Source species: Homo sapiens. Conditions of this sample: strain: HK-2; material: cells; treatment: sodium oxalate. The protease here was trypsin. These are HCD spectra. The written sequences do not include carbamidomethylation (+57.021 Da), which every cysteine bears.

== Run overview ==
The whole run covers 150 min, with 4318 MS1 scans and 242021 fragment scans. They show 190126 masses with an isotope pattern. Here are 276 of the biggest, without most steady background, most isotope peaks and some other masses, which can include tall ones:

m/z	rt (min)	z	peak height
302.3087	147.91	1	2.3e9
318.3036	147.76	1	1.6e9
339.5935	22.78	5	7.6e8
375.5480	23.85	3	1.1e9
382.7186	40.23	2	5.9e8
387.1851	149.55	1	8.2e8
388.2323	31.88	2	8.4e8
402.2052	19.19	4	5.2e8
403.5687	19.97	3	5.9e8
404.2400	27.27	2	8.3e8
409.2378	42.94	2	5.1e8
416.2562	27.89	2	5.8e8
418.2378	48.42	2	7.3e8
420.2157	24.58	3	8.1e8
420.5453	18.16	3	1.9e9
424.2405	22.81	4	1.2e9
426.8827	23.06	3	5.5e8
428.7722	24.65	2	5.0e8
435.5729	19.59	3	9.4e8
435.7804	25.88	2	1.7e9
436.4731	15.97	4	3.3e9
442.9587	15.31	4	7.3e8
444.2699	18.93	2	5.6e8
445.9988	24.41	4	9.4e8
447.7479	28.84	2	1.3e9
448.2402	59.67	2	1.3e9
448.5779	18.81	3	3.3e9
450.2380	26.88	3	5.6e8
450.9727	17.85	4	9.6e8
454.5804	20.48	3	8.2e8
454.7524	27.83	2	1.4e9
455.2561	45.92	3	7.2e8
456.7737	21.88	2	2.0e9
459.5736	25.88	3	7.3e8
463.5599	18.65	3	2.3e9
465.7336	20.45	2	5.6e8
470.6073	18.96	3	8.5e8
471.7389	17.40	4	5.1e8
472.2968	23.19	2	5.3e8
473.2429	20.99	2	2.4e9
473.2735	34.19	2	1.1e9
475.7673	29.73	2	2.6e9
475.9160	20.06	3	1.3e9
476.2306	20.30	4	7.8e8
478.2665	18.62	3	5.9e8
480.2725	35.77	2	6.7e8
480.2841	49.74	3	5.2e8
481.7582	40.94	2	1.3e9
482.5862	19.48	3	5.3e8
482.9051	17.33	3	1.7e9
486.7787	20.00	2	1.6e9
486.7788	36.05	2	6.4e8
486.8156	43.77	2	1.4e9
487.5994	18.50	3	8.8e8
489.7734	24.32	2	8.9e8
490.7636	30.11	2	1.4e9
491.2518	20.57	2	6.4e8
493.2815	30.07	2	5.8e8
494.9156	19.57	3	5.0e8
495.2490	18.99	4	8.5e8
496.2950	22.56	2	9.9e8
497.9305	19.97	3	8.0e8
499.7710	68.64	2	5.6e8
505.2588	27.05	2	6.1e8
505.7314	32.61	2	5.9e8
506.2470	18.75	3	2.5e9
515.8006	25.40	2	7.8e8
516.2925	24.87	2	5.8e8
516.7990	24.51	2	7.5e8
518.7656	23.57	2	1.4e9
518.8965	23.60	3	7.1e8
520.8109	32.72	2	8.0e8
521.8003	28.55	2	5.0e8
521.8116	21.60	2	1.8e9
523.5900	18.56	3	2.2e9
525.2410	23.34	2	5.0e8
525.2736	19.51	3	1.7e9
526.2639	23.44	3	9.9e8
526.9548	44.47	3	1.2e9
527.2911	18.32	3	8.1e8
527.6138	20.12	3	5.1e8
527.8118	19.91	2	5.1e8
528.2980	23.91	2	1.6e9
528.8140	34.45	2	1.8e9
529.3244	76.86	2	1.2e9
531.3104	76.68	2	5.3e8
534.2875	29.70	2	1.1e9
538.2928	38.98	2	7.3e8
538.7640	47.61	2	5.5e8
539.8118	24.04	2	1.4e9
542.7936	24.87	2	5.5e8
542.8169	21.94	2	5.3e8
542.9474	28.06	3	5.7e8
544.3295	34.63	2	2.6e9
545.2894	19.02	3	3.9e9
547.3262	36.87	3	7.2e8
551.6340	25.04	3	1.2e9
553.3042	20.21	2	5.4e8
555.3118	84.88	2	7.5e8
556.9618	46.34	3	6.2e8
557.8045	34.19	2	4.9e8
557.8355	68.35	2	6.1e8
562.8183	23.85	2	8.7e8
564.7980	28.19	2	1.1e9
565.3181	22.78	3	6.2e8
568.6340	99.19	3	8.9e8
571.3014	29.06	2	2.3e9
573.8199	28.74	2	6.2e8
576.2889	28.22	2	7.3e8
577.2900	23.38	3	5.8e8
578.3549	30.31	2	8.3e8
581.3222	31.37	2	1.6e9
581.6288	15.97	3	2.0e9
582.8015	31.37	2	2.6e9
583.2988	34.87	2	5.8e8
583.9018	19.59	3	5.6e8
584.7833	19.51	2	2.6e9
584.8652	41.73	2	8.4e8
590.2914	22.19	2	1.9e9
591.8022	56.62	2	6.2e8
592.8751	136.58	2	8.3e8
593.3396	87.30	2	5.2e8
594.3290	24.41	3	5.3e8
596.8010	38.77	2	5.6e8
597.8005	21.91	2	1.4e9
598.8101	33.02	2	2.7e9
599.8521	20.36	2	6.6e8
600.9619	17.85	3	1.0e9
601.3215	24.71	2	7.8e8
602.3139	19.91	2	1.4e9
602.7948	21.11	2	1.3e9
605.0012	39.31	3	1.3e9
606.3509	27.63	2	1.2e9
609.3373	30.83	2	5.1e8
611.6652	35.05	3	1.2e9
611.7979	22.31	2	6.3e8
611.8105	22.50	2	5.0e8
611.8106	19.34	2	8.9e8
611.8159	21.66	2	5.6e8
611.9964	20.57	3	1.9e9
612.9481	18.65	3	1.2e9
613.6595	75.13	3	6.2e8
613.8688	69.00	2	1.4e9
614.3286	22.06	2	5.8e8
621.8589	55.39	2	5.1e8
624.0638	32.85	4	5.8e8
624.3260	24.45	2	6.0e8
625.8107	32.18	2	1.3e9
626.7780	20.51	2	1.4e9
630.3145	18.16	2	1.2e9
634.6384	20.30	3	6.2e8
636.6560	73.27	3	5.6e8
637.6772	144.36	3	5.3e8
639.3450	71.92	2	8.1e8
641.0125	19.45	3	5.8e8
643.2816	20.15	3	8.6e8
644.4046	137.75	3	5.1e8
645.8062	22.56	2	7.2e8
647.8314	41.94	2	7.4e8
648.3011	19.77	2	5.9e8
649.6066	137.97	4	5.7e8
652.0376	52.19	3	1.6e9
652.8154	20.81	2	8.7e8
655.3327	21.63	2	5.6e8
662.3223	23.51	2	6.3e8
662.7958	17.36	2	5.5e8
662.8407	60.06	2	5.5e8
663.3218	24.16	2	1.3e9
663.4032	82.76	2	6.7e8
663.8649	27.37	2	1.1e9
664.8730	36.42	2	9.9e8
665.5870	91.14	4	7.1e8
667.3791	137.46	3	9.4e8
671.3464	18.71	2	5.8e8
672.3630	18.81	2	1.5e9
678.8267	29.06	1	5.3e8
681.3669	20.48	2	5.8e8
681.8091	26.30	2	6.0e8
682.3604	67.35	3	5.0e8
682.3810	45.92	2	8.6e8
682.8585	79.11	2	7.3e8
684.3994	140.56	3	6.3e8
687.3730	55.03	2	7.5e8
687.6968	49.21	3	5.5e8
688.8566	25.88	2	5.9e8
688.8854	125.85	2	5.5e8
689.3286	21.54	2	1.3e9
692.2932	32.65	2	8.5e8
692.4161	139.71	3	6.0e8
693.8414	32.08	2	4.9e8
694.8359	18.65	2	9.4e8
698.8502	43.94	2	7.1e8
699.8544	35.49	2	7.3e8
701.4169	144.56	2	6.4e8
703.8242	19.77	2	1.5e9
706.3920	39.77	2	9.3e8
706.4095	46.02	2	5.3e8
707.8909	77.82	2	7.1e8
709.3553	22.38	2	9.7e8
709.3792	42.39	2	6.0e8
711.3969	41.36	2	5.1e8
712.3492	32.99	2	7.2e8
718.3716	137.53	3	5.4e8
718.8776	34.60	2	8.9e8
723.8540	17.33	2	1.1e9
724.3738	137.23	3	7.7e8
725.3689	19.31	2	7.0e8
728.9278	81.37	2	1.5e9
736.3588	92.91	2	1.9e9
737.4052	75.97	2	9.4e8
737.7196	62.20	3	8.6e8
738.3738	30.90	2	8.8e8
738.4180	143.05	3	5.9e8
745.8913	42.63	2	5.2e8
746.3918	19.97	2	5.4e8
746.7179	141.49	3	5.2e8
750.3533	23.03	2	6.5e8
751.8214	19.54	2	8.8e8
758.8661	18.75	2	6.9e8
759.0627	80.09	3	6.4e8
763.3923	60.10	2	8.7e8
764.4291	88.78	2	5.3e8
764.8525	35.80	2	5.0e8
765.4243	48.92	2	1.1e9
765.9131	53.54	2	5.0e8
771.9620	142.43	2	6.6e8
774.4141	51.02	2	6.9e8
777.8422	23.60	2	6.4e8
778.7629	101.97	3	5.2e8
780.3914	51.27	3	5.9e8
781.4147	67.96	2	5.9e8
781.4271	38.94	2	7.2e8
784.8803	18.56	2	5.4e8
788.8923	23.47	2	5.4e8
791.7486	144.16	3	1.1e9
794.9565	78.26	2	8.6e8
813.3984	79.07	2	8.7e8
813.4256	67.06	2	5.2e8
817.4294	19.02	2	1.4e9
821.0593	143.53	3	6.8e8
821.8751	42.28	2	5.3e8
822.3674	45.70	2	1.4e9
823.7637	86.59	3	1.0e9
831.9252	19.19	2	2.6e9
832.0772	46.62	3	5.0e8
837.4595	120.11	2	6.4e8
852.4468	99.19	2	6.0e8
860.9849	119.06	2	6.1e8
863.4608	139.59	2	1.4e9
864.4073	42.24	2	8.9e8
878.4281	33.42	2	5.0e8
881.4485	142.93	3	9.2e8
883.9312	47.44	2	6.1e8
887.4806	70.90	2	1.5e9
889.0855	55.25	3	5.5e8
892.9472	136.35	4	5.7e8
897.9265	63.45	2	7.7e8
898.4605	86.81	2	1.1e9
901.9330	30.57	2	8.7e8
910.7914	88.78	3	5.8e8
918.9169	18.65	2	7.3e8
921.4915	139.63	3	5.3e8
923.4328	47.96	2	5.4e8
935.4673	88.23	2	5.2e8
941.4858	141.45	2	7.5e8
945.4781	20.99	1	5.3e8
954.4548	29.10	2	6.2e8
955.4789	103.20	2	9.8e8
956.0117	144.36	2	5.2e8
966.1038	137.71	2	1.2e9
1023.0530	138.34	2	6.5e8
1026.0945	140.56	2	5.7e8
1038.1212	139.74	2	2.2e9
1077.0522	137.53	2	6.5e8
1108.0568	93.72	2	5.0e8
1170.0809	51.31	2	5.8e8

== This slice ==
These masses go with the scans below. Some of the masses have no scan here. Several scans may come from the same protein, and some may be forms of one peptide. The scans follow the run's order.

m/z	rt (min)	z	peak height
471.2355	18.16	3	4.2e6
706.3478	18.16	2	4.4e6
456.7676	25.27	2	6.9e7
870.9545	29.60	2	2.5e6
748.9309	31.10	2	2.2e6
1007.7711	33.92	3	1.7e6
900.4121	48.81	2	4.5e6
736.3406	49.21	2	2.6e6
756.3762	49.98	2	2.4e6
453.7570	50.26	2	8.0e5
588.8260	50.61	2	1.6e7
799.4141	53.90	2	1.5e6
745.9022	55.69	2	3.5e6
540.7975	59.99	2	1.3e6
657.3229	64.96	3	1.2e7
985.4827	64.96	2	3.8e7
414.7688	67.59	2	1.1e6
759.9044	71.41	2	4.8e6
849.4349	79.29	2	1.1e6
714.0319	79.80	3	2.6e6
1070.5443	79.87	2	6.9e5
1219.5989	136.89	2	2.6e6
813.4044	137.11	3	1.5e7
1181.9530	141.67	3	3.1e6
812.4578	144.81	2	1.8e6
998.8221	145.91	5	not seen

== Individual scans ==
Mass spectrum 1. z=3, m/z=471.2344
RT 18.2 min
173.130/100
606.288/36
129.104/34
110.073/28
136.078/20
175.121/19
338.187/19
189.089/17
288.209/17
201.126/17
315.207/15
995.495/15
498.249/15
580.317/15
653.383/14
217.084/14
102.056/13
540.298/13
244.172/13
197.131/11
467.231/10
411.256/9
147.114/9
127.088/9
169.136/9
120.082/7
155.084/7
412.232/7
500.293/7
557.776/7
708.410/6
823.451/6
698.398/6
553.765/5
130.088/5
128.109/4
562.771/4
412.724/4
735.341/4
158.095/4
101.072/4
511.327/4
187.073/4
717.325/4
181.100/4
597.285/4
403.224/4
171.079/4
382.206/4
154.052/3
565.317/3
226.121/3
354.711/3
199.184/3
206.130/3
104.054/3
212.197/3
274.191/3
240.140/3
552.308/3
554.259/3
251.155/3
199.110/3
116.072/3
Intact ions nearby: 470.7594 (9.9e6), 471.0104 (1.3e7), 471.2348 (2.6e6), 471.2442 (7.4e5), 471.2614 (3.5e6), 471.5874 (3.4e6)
Plausible peptides:
1. SISEGDDKIEYR [secure]
Protein: rRNA 2'-O-methyltransferase fibrillarin (FBL, P22087)
Matched peaks:
imm E 102.056
imm Y 136.078
y1-NH3 158.095
a2 173.130
y1 175.121
internal-EG 187.073
internal-SE-CO 189.089
b2 201.126
internal-SE 217.084
y2 338.187
y5^2+ 354.711
y3 467.231
y8^2+ 498.249
y9-H2O^2+ 553.765
y9-NH3^2+ 554.259
y9^2+ 562.771
y4 580.317
y10-H2O^2+ 597.285
y10^2+ 606.288
y5 708.410
y8 995.495

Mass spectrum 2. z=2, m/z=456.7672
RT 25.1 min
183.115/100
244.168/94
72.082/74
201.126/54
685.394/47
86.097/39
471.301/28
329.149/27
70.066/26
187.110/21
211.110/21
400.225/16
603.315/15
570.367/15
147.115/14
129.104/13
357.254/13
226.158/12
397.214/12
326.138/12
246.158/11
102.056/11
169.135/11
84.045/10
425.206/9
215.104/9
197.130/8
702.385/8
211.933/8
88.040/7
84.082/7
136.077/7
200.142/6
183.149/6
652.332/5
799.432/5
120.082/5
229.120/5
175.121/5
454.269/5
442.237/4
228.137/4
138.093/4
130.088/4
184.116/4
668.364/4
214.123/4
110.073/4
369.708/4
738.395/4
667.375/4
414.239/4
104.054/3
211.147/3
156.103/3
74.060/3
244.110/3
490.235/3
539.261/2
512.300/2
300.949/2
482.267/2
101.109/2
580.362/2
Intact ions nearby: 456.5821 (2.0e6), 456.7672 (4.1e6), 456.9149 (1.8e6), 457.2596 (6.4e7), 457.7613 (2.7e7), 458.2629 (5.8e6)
Plausible peptides:
1. IPVIEDAR [favoured]
2. IPVLEDAR [outside chance]
Protein: rRNA 2'-O-methyltransferase fibrillarin (FBL, P22087) (or a close relative), if the peptide is right
Matched peaks (best match):
imm P 70.066
imm V 72.082
imm E-H2O 84.045
imm L/I 86.097
imm D 88.040
imm E 102.056
y1 175.121
a2 183.149
b2 211.147
y2 246.158
y7^2+ 400.225
y4 490.235
y5 603.315
b6 667.375
y6 702.385
b7 738.395
y7 799.432

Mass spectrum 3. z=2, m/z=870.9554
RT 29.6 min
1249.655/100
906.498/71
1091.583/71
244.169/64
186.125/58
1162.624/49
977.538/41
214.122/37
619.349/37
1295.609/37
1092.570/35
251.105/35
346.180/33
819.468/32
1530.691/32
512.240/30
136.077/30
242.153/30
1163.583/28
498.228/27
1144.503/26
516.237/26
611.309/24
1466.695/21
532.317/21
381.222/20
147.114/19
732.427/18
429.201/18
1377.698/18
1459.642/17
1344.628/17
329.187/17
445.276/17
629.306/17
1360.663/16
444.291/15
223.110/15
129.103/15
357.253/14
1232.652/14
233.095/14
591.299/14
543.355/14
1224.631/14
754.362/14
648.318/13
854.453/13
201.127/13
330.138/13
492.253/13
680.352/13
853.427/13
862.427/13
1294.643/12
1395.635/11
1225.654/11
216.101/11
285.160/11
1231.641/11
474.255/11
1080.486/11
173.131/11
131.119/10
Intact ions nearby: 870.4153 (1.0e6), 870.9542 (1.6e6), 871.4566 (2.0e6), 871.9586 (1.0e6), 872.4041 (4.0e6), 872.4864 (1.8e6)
Plausible peptides:
1. YSLQSANASSLSSGQLK [secure]
Protein: Activity-dependent neuroprotector homeobox protein (ADNP, Q9H2P0)
Matched peaks:
y1-H2O 129.103
imm Y 136.077
y1 147.114
internal-SL-CO 173.131
internal-SL 201.127
internal-QS 216.101
a2 223.110
b2-H2O 233.095
internal-LQ 242.153
b2 251.105
internal-SLQ 329.187
b3-H2O 346.180
y4 445.276
b4 492.253
y5 532.317
y6 619.349
y14-H2O^2+ 680.352
y7 732.427
y8 819.468
parent-NH3^2+ 862.427
y9 906.498
y10 977.538
y11 1091.583
y12 1162.624
y13-H2O 1231.641
y13-H2O isotope 1232.652
y13 1249.655
y14-NH3 1360.663
y14 1377.698

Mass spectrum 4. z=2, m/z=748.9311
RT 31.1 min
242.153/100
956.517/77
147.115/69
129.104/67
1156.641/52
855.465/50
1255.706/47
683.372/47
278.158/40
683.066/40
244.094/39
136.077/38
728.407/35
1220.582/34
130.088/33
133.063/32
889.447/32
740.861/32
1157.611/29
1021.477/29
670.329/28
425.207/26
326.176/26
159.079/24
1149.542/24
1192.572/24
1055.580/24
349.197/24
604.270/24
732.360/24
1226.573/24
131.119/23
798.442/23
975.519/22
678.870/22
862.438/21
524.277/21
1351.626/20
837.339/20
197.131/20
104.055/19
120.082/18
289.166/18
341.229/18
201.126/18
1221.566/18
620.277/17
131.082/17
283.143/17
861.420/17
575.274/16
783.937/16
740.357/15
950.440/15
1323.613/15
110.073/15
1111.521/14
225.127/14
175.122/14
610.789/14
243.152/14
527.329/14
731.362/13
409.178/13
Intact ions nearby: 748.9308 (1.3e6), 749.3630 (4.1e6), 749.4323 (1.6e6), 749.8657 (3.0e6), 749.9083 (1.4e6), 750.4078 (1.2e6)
Plausible peptides:
1. IQVTVTGPSSPSPVK [secure]
Protein: CD109 antigen (CD109, Q6YHK3)
Matched peaks:
y1-H2O 129.104
y1-NH3 130.088
y1 147.115
b2-NH3 225.127
b2 242.153
b3 341.229
y5 527.329
y7-H2O 683.372
y8 798.442
y9 855.465
y10 956.517
y11 1055.580
y12 1156.641
y13 1255.706

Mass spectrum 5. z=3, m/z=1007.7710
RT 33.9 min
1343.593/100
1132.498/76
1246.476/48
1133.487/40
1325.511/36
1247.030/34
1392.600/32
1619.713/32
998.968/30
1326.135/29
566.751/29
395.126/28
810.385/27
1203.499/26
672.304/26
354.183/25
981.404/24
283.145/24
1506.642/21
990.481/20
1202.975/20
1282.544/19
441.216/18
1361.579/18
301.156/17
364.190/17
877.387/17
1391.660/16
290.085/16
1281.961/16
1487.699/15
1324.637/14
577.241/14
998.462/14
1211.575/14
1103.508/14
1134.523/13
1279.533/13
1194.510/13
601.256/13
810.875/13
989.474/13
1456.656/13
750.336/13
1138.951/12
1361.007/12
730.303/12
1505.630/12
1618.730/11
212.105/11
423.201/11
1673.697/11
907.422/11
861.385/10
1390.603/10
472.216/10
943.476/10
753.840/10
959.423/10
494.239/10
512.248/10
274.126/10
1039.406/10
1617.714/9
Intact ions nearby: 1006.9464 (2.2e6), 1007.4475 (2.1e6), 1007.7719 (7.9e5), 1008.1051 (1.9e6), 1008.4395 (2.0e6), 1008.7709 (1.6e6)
Plausible peptides:
1. GAATASASGAAEDGACGCLPNPGTFEECHR [probable]
Protein: Mitochondrial import receptor subunit TOM40 homolog (TOMM40, O96008)
Matched peaks:
b4-H2O 283.145
b4 301.156
b5-H2O 354.183
b6-H2O 441.216
y3 472.216
b7-H2O 512.248
y9^2+ 566.751
y4 601.256
y11^2+ 672.304
y5 730.303
y6 877.387
y17^2+ 981.404
y9 1132.498
y20^2+ 1138.951
y22-NH3^2+ 1194.510
y22^2+ 1202.975
y11 1343.593
y12 1456.656
y14 1673.697

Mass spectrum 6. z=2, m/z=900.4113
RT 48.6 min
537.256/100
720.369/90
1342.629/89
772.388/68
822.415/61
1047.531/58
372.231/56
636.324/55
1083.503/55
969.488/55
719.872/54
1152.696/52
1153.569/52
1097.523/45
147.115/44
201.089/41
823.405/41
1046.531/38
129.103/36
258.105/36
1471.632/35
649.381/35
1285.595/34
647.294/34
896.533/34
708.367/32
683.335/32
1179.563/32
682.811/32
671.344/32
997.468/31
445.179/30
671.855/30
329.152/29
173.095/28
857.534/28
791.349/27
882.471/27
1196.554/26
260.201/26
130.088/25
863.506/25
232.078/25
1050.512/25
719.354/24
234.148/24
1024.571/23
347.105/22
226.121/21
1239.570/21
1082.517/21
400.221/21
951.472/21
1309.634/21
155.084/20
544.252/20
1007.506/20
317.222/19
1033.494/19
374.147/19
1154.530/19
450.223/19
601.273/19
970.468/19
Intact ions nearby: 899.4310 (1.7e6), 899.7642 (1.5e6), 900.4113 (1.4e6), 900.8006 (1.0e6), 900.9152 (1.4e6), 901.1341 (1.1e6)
Plausible peptides:
1. AEQEGGMQFWVSSESK [secure]
Protein: CD109 antigen (CD109, Q6YHK3)
Matched peaks:
y1-H2O 129.103
y1-NH3 130.088
y1 147.115
a2 173.095
b2 201.089
y2 234.148
b3 329.152
y4 450.223
y5 537.256
y6 636.324
y14-H2O^2+ 791.349
y7 822.415
y8-H2O 951.472
y8 969.488
y9 1097.523
y11 1285.595
y12 1342.629
y13 1471.632

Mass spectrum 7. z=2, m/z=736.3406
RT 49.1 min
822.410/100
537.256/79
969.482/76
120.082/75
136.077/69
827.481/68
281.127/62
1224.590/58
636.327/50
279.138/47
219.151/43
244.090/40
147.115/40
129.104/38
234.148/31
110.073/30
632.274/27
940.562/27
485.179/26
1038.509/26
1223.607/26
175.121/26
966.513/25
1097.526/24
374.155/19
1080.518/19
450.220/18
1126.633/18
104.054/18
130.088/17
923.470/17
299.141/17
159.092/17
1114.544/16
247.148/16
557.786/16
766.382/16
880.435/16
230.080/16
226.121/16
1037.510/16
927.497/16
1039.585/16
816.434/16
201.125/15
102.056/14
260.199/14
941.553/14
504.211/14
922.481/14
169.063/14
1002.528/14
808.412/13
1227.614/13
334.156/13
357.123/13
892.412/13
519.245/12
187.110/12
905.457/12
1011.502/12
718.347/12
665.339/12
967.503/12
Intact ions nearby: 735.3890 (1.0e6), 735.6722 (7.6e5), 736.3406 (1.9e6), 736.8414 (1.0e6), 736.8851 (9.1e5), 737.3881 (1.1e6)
Compared with scan 6, the neutral mass is about 328.14 Da lighter. The peaks in common include that scan's y1, y2, y4, y5, y6, y7, y8 and y9.
Plausible peptides:
1. EGGMQFWVSSESK [secure]
Protein: CD109 antigen (CD109, Q6YHK3)
Matched peaks:
a1 102.056
imm M 104.054
imm F 120.082
y1-H2O 129.104
y1-NH3 130.088
y1 147.115
imm W 159.092
b2-H2O 169.063
y2 234.148
b3 244.090
b4-H2O 357.123
internal-GGMQ 374.155
y4 450.220
b5-H2O 485.179
y5-H2O 519.245
y5 537.256
y6 636.327
y7 822.410
y8 969.482
y9-NH3 1080.518
y9 1097.526

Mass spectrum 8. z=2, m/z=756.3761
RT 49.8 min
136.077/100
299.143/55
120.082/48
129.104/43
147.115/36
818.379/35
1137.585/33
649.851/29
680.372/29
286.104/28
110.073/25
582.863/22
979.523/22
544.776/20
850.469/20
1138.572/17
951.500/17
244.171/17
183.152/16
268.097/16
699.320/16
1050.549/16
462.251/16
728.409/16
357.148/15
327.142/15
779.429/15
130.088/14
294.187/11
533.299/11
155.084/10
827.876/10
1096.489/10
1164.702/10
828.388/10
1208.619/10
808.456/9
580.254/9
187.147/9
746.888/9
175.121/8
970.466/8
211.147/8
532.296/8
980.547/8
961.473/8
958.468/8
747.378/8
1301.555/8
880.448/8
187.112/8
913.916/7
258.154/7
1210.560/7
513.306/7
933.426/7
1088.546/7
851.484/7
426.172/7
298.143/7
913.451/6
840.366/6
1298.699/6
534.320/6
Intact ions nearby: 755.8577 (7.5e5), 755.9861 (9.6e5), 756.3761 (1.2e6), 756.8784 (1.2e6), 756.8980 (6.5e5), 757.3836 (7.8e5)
Plausible peptides:
1. DSTASAEAVFASEVK [secure]
Protein: rRNA 2'-O-methyltransferase fibrillarin (FBL, P22087)
Matched peaks:
imm F 120.082
y1-H2O 129.104
y1-NH3 130.088
y1 147.115
b3-H2O 286.104
y4 462.251
y5 533.299
y6 680.372
y7 779.429
y8 850.469
y9 979.523
y10 1050.549
y11 1137.585
y12 1208.619

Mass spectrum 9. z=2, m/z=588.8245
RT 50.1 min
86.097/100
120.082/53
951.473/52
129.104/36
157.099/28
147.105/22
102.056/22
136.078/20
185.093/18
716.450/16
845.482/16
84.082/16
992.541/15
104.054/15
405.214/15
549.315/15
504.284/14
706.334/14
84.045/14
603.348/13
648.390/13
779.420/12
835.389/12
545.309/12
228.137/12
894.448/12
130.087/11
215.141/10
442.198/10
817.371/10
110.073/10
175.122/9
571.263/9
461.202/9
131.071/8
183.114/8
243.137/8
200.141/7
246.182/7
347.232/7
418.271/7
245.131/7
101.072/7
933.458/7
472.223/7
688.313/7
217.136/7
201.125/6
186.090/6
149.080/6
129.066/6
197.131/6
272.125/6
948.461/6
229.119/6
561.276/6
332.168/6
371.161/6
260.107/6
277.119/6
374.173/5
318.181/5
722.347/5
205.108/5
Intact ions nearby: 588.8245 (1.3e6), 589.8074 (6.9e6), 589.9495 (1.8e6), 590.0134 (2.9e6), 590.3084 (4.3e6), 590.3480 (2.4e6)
Plausible peptides:
1. SPFELVVSGNK [secure]
Protein: CD109 antigen (CD109, Q6YHK3)
Matched peaks:
imm E-H2O 84.045
imm K-NH3 84.082
imm L/I 86.097
imm E 102.056
imm F 120.082
y1-H2O 129.104
y1-NH3 130.087
a2 157.099
b2 185.093
y3 318.181
b3 332.168
internal-PFE 374.173
y4 405.214
b4 461.202
y5 504.284
y10^2+ 545.309
y6 603.348
y7 716.450
y8 845.482
y9 992.541

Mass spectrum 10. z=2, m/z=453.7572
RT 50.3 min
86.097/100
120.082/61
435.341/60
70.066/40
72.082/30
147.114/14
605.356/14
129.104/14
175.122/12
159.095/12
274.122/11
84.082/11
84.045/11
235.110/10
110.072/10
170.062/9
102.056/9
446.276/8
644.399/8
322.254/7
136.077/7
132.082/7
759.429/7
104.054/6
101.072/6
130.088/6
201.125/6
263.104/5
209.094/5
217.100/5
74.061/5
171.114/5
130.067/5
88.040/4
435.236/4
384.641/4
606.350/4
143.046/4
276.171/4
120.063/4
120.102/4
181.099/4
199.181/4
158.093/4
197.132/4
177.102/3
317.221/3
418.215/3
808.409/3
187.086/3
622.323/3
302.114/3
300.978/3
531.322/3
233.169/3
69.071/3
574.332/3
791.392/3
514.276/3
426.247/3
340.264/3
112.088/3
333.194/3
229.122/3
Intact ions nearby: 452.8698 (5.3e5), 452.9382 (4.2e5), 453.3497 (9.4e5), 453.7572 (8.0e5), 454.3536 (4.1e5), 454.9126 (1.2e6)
Plausible peptides:
1. FDLDVAVK [favoured]
Protein: CD109 antigen (CD109, Q6YHK3), if the peptide is right
Matched peaks:
imm V 72.082
imm K-NH3 84.082
imm L/I 86.097
imm D 88.040
imm F 120.082
y1-H2O 129.104
y1-NH3 130.088
y1 147.114
a2 235.110
b2 263.104
y3 317.221
y5 531.322
y6 644.399
y7 759.429

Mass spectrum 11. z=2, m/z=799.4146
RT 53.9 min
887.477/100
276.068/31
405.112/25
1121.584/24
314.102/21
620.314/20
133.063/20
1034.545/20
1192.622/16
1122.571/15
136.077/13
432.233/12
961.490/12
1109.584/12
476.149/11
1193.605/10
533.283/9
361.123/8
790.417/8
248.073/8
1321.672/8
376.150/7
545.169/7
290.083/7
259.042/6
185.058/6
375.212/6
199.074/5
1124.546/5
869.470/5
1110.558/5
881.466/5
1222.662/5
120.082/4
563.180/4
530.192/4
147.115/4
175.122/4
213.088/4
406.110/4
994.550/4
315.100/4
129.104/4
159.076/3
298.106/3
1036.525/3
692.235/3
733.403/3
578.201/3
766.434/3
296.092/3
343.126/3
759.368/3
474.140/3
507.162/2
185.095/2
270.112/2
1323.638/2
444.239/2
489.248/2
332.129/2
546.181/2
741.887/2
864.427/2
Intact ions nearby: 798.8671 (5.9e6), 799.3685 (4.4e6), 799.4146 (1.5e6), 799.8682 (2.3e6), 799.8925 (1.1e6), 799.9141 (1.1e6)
Plausible peptides:
1. DPYIDIDQNVLHR [probable]
Protein: CD109 antigen (CD109, Q6YHK3)
Matched peaks:
imm Y 136.077
y1 175.122
a2 185.095
b2 213.088
y6-NH3^2+ 375.212
b3 376.150
y7-H2O^2+ 432.233
y12^2+ 741.887
y6 766.434
parent-H2O^2+ 790.417
y7-NH3 864.427
y7 881.466
y8 994.550
y9 1109.584
y10 1222.662

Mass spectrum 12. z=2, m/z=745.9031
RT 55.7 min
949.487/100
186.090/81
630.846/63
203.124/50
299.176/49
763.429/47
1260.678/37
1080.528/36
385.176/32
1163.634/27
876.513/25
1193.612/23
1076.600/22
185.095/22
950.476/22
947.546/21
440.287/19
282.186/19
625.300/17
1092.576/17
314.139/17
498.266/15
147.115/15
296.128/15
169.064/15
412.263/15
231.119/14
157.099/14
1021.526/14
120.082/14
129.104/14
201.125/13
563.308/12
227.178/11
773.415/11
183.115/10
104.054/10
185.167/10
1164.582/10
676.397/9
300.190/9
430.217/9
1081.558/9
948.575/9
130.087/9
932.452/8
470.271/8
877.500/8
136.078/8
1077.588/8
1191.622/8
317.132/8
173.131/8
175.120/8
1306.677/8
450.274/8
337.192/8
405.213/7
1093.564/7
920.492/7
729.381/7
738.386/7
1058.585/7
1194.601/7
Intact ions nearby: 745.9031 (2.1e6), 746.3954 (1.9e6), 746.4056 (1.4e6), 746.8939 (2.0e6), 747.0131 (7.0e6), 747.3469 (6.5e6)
Plausible peptides:
1. MVPSEAISLSETVK [secure]
Protein: CD109 antigen (CD109, Q6YHK3)
Matched peaks:
imm M 104.054
y1-H2O 129.104
y1-NH3 130.087
y1 147.115
a2 203.124
b2 231.119
internal-PSE-H2O 296.128
internal-PSE 314.139
internal-PSEA 385.176
y5 563.308
y12^2+ 630.846
y6 676.397
y7 763.429
y8 876.513
y9 947.546
y10-H2O 1058.585
y10 1076.600
y11 1163.634
y12 1260.678

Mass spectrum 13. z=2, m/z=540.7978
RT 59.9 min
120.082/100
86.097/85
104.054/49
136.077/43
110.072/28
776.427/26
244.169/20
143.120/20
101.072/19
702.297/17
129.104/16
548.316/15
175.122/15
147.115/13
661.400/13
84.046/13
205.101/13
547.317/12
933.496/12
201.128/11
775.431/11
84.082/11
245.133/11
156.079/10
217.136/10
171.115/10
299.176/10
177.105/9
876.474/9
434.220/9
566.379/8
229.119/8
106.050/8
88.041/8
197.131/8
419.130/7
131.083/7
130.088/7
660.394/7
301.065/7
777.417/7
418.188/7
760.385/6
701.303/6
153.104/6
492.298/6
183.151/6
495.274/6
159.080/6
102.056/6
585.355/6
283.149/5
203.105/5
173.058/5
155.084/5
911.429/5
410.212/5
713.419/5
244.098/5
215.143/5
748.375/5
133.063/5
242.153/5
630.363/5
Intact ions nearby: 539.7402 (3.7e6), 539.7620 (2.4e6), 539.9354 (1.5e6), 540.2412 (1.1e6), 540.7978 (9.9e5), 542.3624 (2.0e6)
Plausible peptides:
1. FGYQLDLPK [probable]
Protein: Mitochondrial import receptor subunit TOM40 homolog (TOMM40, O96008)
Matched peaks:
imm Q-NH3 84.046
imm K-NH3 84.082
imm L/I 86.097
imm D 88.041
imm Q 101.072
imm F 120.082
y1-H2O 129.104
y1-NH3 130.088
imm Y 136.077
y1 147.115
a2 177.105
b2 205.101
y2 244.169
y5 585.355
y6 713.419
y7 876.474
y8 933.496

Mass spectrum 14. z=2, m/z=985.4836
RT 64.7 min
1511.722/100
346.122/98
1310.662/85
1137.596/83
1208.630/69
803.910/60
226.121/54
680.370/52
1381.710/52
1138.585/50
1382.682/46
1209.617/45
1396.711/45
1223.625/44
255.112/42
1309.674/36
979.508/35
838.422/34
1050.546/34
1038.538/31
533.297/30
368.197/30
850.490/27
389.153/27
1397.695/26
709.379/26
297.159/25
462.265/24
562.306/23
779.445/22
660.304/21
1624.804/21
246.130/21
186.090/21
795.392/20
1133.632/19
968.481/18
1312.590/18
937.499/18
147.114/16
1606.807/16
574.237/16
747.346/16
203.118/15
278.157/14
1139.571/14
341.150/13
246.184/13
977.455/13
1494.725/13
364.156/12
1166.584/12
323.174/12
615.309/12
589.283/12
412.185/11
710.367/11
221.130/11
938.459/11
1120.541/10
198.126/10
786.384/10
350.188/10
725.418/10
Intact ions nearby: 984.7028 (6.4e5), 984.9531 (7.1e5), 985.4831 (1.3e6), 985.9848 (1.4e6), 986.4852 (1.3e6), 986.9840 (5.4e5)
Against scan 8, this peptide measures about 458.22 Da heavier. The peaks in common include that scan's y1, y5, y6, y7, y9, y10, y11 and y12.
Plausible peptides:
1. ANCIDSTASAEAVFASEVK [probable]
Protein: rRNA 2'-O-methyltransferase fibrillarin (FBL, P22087)
Matched peaks:
y1 147.114
b2 186.090
y2 246.184
b3 346.122
internal-CID 389.153
y4 462.265
y5 533.297
b5 574.237
y6 680.370
y7 779.445
y16-H2O^2+ 803.910
y8 850.490
y9 979.508
y10 1050.546
y11-NH3 1120.541
y11 1137.596
y12 1208.630
y13 1309.674
y14 1396.711
y15-NH3 1494.725
y15 1511.722
y16-H2O 1606.807
y16 1624.804

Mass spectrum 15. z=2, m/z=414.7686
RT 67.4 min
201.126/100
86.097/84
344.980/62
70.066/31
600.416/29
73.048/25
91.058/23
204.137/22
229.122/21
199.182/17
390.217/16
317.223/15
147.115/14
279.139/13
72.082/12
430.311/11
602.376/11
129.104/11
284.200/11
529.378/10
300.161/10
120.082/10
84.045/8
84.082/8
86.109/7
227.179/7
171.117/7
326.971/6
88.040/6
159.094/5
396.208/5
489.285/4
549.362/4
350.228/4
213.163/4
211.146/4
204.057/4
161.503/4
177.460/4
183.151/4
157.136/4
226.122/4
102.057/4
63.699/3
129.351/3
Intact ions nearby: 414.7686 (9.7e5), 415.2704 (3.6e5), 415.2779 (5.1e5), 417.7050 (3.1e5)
Plausible peptides:
1. DLAVLLGK [secure]
Protein: Ubiquitin-associated protein 2-like (UBAP2L, Q14157)
Matched peaks:
imm V 72.082
imm K-NH3 84.082
imm L/I 86.097
a1 88.040
y1-H2O 129.104
y1 147.115
internal-AV 171.117
internal-LL-CO 199.182
a2 201.126
y2 204.137
internal-VL 213.163
internal-LL 227.179
b2 229.122
internal-LAV 284.200
b3 300.161
y3 317.223
y4 430.311
y5 529.378
y6 600.416

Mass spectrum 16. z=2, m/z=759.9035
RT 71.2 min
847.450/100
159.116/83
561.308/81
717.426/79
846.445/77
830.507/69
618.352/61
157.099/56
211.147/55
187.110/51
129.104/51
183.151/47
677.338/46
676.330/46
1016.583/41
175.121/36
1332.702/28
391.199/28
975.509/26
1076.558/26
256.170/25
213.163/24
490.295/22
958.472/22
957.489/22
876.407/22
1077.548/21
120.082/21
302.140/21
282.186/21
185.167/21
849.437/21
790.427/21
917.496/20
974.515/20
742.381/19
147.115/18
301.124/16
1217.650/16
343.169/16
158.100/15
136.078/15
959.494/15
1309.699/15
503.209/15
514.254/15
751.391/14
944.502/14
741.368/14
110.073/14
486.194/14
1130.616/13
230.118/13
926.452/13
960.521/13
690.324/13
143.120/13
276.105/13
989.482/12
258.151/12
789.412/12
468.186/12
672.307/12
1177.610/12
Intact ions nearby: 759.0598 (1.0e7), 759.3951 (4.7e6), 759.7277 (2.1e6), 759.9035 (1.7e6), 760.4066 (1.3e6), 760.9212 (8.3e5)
Plausible peptides:
1. SVDSNWIVGATLEK [secure]
Protein: Mitochondrial import receptor subunit TOM40 homolog (TOMM40, O96008)
Matched peaks:
y1-H2O 129.104
y1 147.115
a2 159.116
b2 187.110
internal-GAT 230.118
y2-H2O 258.151
b3 302.140
b5-NH3 486.194
y4 490.295
b5 503.209
y6 618.352
y7 717.426
parent-NH3^2+ 751.391
y8 830.507
b9 958.472
y9 1016.583
y10 1130.616
y11 1217.650
y12 1332.702

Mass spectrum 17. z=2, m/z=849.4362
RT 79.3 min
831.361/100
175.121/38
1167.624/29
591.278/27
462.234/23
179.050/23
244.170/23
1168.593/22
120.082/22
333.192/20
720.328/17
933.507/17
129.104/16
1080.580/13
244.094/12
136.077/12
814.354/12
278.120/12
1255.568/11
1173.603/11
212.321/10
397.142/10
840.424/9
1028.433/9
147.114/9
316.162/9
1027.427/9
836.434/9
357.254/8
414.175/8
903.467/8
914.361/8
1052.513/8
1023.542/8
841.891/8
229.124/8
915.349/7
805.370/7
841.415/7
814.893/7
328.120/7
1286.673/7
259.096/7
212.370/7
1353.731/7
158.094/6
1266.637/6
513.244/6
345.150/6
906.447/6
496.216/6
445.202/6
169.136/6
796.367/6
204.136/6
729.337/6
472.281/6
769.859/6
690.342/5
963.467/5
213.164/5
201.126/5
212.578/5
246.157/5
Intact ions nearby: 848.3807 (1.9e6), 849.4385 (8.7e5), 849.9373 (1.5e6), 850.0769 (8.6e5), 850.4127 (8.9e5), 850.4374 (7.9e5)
Relative to scan 13, this peptide measures about 617.28 Da heavier. The peaks in common include that scan's y1, y2 and y8.
Plausible peptides:
1. QDTSVSFGYQLDLPK [secure]
Protein: Mitochondrial import receptor subunit TOM40 homolog (TOMM40, O96008)
Matched peaks:
imm F 120.082
y1-H2O 129.104
imm Y 136.077
y1 147.114
b2 244.094
y2 244.170
b3-NH3 328.120
b3 345.150
y3 357.254
y4 472.281
b5-H2O 513.244
parent-H2O^2+ 840.424
y8 933.507
y9 1080.580
y10 1167.624
y12 1353.731

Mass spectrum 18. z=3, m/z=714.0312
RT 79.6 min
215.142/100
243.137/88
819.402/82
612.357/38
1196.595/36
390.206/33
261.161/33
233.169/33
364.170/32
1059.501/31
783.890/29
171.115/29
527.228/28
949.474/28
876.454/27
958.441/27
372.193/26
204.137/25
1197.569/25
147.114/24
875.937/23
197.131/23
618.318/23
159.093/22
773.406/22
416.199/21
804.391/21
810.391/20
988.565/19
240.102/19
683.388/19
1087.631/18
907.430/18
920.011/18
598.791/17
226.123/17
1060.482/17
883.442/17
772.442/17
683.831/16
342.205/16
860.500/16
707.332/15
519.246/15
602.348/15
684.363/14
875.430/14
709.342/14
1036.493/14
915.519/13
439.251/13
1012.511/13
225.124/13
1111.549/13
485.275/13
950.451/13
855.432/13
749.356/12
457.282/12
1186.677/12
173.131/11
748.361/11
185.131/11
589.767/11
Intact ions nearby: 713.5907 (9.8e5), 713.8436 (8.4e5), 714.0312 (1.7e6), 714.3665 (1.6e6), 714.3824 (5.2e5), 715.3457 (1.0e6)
Plausible peptides:
1. ELFIAAEGIHTGQFVYCGK [secure]
Protein: Large ribosomal subunit protein uL2 (RPL8, P62917)
Matched peaks:
y1 147.114
internal-GI 171.115
internal-IA 185.131
y2 204.137
a2 215.142
b2-H2O 225.124
internal-LF-CO 233.169
b2 243.137
internal-LF 261.161
y3 364.170
b3-H2O 372.193
b3 390.206
b4-H2O 485.275
y4 527.228
y10-H2O^2+ 589.767
y10^2+ 598.791
y12^2+ 683.831
b13^2+ 684.363
y13^2+ 748.361
y14^2+ 783.890
y15-H2O^2+ 810.391
y15^2+ 819.402
y16^2+ 875.937
y17^2+ 949.474
y8 958.441
y9 1059.501

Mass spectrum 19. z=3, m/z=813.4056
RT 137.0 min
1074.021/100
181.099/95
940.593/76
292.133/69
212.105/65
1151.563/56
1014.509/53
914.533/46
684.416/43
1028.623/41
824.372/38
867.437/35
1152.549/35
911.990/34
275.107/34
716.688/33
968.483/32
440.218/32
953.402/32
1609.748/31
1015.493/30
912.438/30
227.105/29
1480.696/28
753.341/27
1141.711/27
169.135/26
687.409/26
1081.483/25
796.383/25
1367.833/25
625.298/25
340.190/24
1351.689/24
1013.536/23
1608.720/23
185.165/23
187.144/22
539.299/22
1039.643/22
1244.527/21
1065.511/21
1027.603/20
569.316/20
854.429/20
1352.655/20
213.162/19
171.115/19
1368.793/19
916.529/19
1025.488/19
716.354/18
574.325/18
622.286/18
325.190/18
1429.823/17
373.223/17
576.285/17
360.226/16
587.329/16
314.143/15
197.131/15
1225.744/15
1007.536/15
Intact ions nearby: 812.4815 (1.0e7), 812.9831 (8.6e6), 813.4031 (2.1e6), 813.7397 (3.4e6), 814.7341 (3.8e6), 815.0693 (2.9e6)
Plausible peptides:
1. YQPNIDVQESIHFLESEFSR [secure]
Protein: CD109 antigen (CD109, Q6YHK3)
Matched peaks:
b2-NH3 275.107
b2 292.133
internal-PNI 325.190
internal-PNID 440.218
y9^2+ 576.285
y5 625.298
y13-NH3^2+ 796.383
y14^2+ 854.429
y7 867.437
y16^2+ 968.483
y8 1014.509
b17^2+ 1015.493
y17^2+ 1025.488
y18-NH3^2+ 1065.511
y18^2+ 1074.021
y9 1151.563
y11 1351.689
y12 1480.696

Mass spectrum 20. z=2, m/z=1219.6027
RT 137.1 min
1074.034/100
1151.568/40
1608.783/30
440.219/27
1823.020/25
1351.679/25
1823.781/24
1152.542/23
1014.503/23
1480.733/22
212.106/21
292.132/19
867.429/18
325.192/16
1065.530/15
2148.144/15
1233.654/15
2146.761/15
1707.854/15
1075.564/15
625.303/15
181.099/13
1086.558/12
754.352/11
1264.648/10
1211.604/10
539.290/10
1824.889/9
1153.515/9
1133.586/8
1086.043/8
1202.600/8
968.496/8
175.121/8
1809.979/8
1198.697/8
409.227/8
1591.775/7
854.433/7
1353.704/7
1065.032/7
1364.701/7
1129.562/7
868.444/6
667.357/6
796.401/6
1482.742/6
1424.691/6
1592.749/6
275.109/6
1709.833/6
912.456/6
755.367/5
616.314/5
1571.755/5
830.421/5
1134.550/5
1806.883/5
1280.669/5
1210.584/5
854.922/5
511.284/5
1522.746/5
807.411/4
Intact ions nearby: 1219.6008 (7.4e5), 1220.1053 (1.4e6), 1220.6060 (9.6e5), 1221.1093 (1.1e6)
Same neutral mass as scan 19, in a different charge state and at about the same time. Shared peaks include that scan's y5, y7, y8, y9, y11, y14^2+, y16^2+ and y18^2+.
Plausible peptides:
1. YQPNIDVQESIHFLESEFSR [secure]
Protein: CD109 antigen (CD109, Q6YHK3)
Matched peaks:
y1 175.121
internal-PN 212.106
b2-NH3 275.109
b2 292.132
internal-PNI 325.192
y3 409.227
internal-PNID 440.219
internal-PNIDV 539.290
b5 616.314
y5 625.303
y6 754.352
b7 830.421
y14^2+ 854.433
y7 867.429
y16^2+ 968.496
y8 1014.503
y18-H2O^2+ 1065.032
y18-NH3^2+ 1065.530
y18^2+ 1074.034
y19-NH3^2+ 1129.562
y9 1151.568
parent-H2O^2+ 1210.584
y10 1264.648
y11 1351.679
b12 1424.691
y12 1480.733
b13 1571.755
y13-NH3 1591.775
y13 1608.783
y14 1707.854

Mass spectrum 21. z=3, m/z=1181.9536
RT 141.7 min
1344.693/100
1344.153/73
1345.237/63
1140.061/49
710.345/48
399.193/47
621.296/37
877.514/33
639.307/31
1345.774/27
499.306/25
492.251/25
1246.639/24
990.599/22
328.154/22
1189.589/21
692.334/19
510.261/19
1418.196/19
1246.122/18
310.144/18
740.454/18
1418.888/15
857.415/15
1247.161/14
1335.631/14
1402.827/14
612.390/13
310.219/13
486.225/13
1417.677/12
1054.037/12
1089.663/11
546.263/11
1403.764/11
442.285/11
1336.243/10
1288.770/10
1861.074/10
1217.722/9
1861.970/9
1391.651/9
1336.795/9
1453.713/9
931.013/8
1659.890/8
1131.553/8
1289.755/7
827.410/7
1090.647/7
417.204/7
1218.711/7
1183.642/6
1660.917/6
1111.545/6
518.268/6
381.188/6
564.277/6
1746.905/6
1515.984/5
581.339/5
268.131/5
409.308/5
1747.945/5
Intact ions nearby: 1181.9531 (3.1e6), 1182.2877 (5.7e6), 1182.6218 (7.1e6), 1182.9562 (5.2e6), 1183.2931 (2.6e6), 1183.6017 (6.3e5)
Plausible peptides:
1. [Gln->pyro-Glu]-QLSPTEAFPVLVGDMDNSGSLNAQVIHQLGPGLR [secure]
Protein: Mitochondrial import receptor subunit TOM40 homolog (TOMM40, O96008)
Matched peaks:
internal-PTE-H2O 310.144
internal-PVL 310.219
internal-PTE 328.154
internal-PTEA 399.193
y4 442.285
b5-H2O 492.251
y5 499.306
b5 510.261
internal-PTEAF 546.263
internal-PVLVGD 581.339
y6 612.390
b6-H2O 621.296
b6 639.307
b7-H2O 692.334
b7 710.345
y7 740.454
b8 857.415
y8 877.514
y18^2+ 931.013
y9 990.599
y20^2+ 1054.037
y10 1089.663
y21^2+ 1111.545
y22-NH3^2+ 1131.553
y22^2+ 1140.061
y23^2+ 1189.589
y11 1217.722
y12 1288.770
y13 1402.827

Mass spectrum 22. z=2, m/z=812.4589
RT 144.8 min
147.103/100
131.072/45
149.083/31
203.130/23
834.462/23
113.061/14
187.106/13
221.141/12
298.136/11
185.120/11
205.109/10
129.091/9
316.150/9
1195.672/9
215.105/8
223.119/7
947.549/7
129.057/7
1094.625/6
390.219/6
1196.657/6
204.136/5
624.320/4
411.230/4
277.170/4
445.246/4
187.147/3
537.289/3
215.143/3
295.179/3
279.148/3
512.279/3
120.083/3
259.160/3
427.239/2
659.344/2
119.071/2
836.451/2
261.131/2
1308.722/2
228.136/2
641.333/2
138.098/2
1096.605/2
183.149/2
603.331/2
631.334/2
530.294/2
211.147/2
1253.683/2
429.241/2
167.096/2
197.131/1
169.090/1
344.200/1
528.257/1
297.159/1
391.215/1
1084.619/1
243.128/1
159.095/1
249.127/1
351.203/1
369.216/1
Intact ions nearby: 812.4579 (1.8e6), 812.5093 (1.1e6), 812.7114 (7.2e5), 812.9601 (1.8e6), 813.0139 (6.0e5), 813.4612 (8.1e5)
Plausible peptides:
1. DVTLTFLPLSFWGK [probable]
Protein: CD109 antigen (CD109, Q6YHK3)
Matched peaks:
imm F 120.083
imm W 159.095
a2 187.106
y2 204.136
b2 215.105
b3-H2O 298.136
b3 316.150
y3 390.219
b4-H2O 411.230
b4 429.241
b5-H2O 512.279
b5 530.294
y4 537.289
y5 624.320
internal-PLSFW 631.334
b6-H2O 659.344
y7 834.462
y8 947.549
y9 1094.625
y10 1195.672

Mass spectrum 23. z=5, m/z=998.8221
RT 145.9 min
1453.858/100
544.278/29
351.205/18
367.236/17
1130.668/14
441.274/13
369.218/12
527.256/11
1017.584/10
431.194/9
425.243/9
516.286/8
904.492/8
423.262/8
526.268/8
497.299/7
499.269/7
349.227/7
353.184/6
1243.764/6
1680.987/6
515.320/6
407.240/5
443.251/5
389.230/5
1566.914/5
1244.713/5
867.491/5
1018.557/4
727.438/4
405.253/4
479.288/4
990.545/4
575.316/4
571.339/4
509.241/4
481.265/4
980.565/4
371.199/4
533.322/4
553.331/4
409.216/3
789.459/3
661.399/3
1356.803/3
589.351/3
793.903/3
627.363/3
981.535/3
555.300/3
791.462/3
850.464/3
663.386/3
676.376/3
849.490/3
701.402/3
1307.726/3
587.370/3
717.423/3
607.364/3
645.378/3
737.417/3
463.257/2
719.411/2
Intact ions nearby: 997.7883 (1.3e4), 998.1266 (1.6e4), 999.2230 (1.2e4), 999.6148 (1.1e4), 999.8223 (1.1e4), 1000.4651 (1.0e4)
Plausible peptides: none found

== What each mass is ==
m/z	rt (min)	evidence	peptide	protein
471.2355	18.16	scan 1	SISEGDDKIEYR	FBL
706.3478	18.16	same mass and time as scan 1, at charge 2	SISEGDDKIEYR	FBL
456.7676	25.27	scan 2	IPVIEDAR (uncertain)	FBL (or a close relative), if the peptide is right
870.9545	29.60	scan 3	YSLQSANASSLSSGQLK	ADNP
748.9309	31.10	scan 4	IQVTVTGPSSPSPVK	CD109
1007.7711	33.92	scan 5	GAATASASGAAEDGACGCLPNPGTFEECHR	TOMM40
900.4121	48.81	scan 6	AEQEGGMQFWVSSESK	CD109
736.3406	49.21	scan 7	EGGMQFWVSSESK	CD109
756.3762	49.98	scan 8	DSTASAEAVFASEVK	FBL
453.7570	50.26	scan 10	FDLDVAVK (uncertain)	CD109, if the peptide is right
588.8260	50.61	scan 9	SPFELVVSGNK	CD109
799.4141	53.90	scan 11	DPYIDIDQNVLHR	CD109
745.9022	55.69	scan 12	MVPSEAISLSETVK	CD109
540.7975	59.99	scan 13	FGYQLDLPK	TOMM40
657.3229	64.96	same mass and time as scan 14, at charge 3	ANCIDSTASAEAVFASEVK	FBL
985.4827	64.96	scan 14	ANCIDSTASAEAVFASEVK	FBL
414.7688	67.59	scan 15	DLAVLLGK	UBAP2L
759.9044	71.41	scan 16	SVDSNWIVGATLEK	TOMM40
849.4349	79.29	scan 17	QDTSVSFGYQLDLPK	TOMM40
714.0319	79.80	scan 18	ELFIAAEGIHTGQFVYCGK	RPL8
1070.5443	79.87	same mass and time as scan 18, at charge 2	ELFIAAEGIHTGQFVYCGK	RPL8
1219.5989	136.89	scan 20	YQPNIDVQESIHFLESEFSR	CD109
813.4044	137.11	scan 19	YQPNIDVQESIHFLESEFSR	CD109
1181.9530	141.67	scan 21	[Gln->pyro-Glu]-QLSPTEAFPVLVGDMDNSGSLNAQVIHQLGPGLR	TOMM40
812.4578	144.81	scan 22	DVTLTFLPLSFWGK	CD109
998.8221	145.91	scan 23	no label	-

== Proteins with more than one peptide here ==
- Scans 1, 8 and 14: 3 peptides of rRNA 2'-O-methyltransferase fibrillarin (FBL, P22087). These scans cover residues 124-135 and 266-284 of its 321 residues. Scan 2 may belong here too.
- Scans 4, 6, 7, 9, 11, 12, 19, 20 and 22: 8 peptides of CD109 antigen (CD109, Q6YHK3). These scans cover residues 263-276, 481-491, 1000-1012, 1062-1081, 1115-1130, 1205-1219 and 1325-1338 of its 1445 residues. Scan 10 may belong here too.
- Scans 5, 13, 16, 17 and 21: 5 peptides of Mitochondrial import receptor subunit TOM40 homolog (TOMM40, O96008). These scans cover residues 59-88, 140-173, 295-309 and 317-330 of its 361 residues.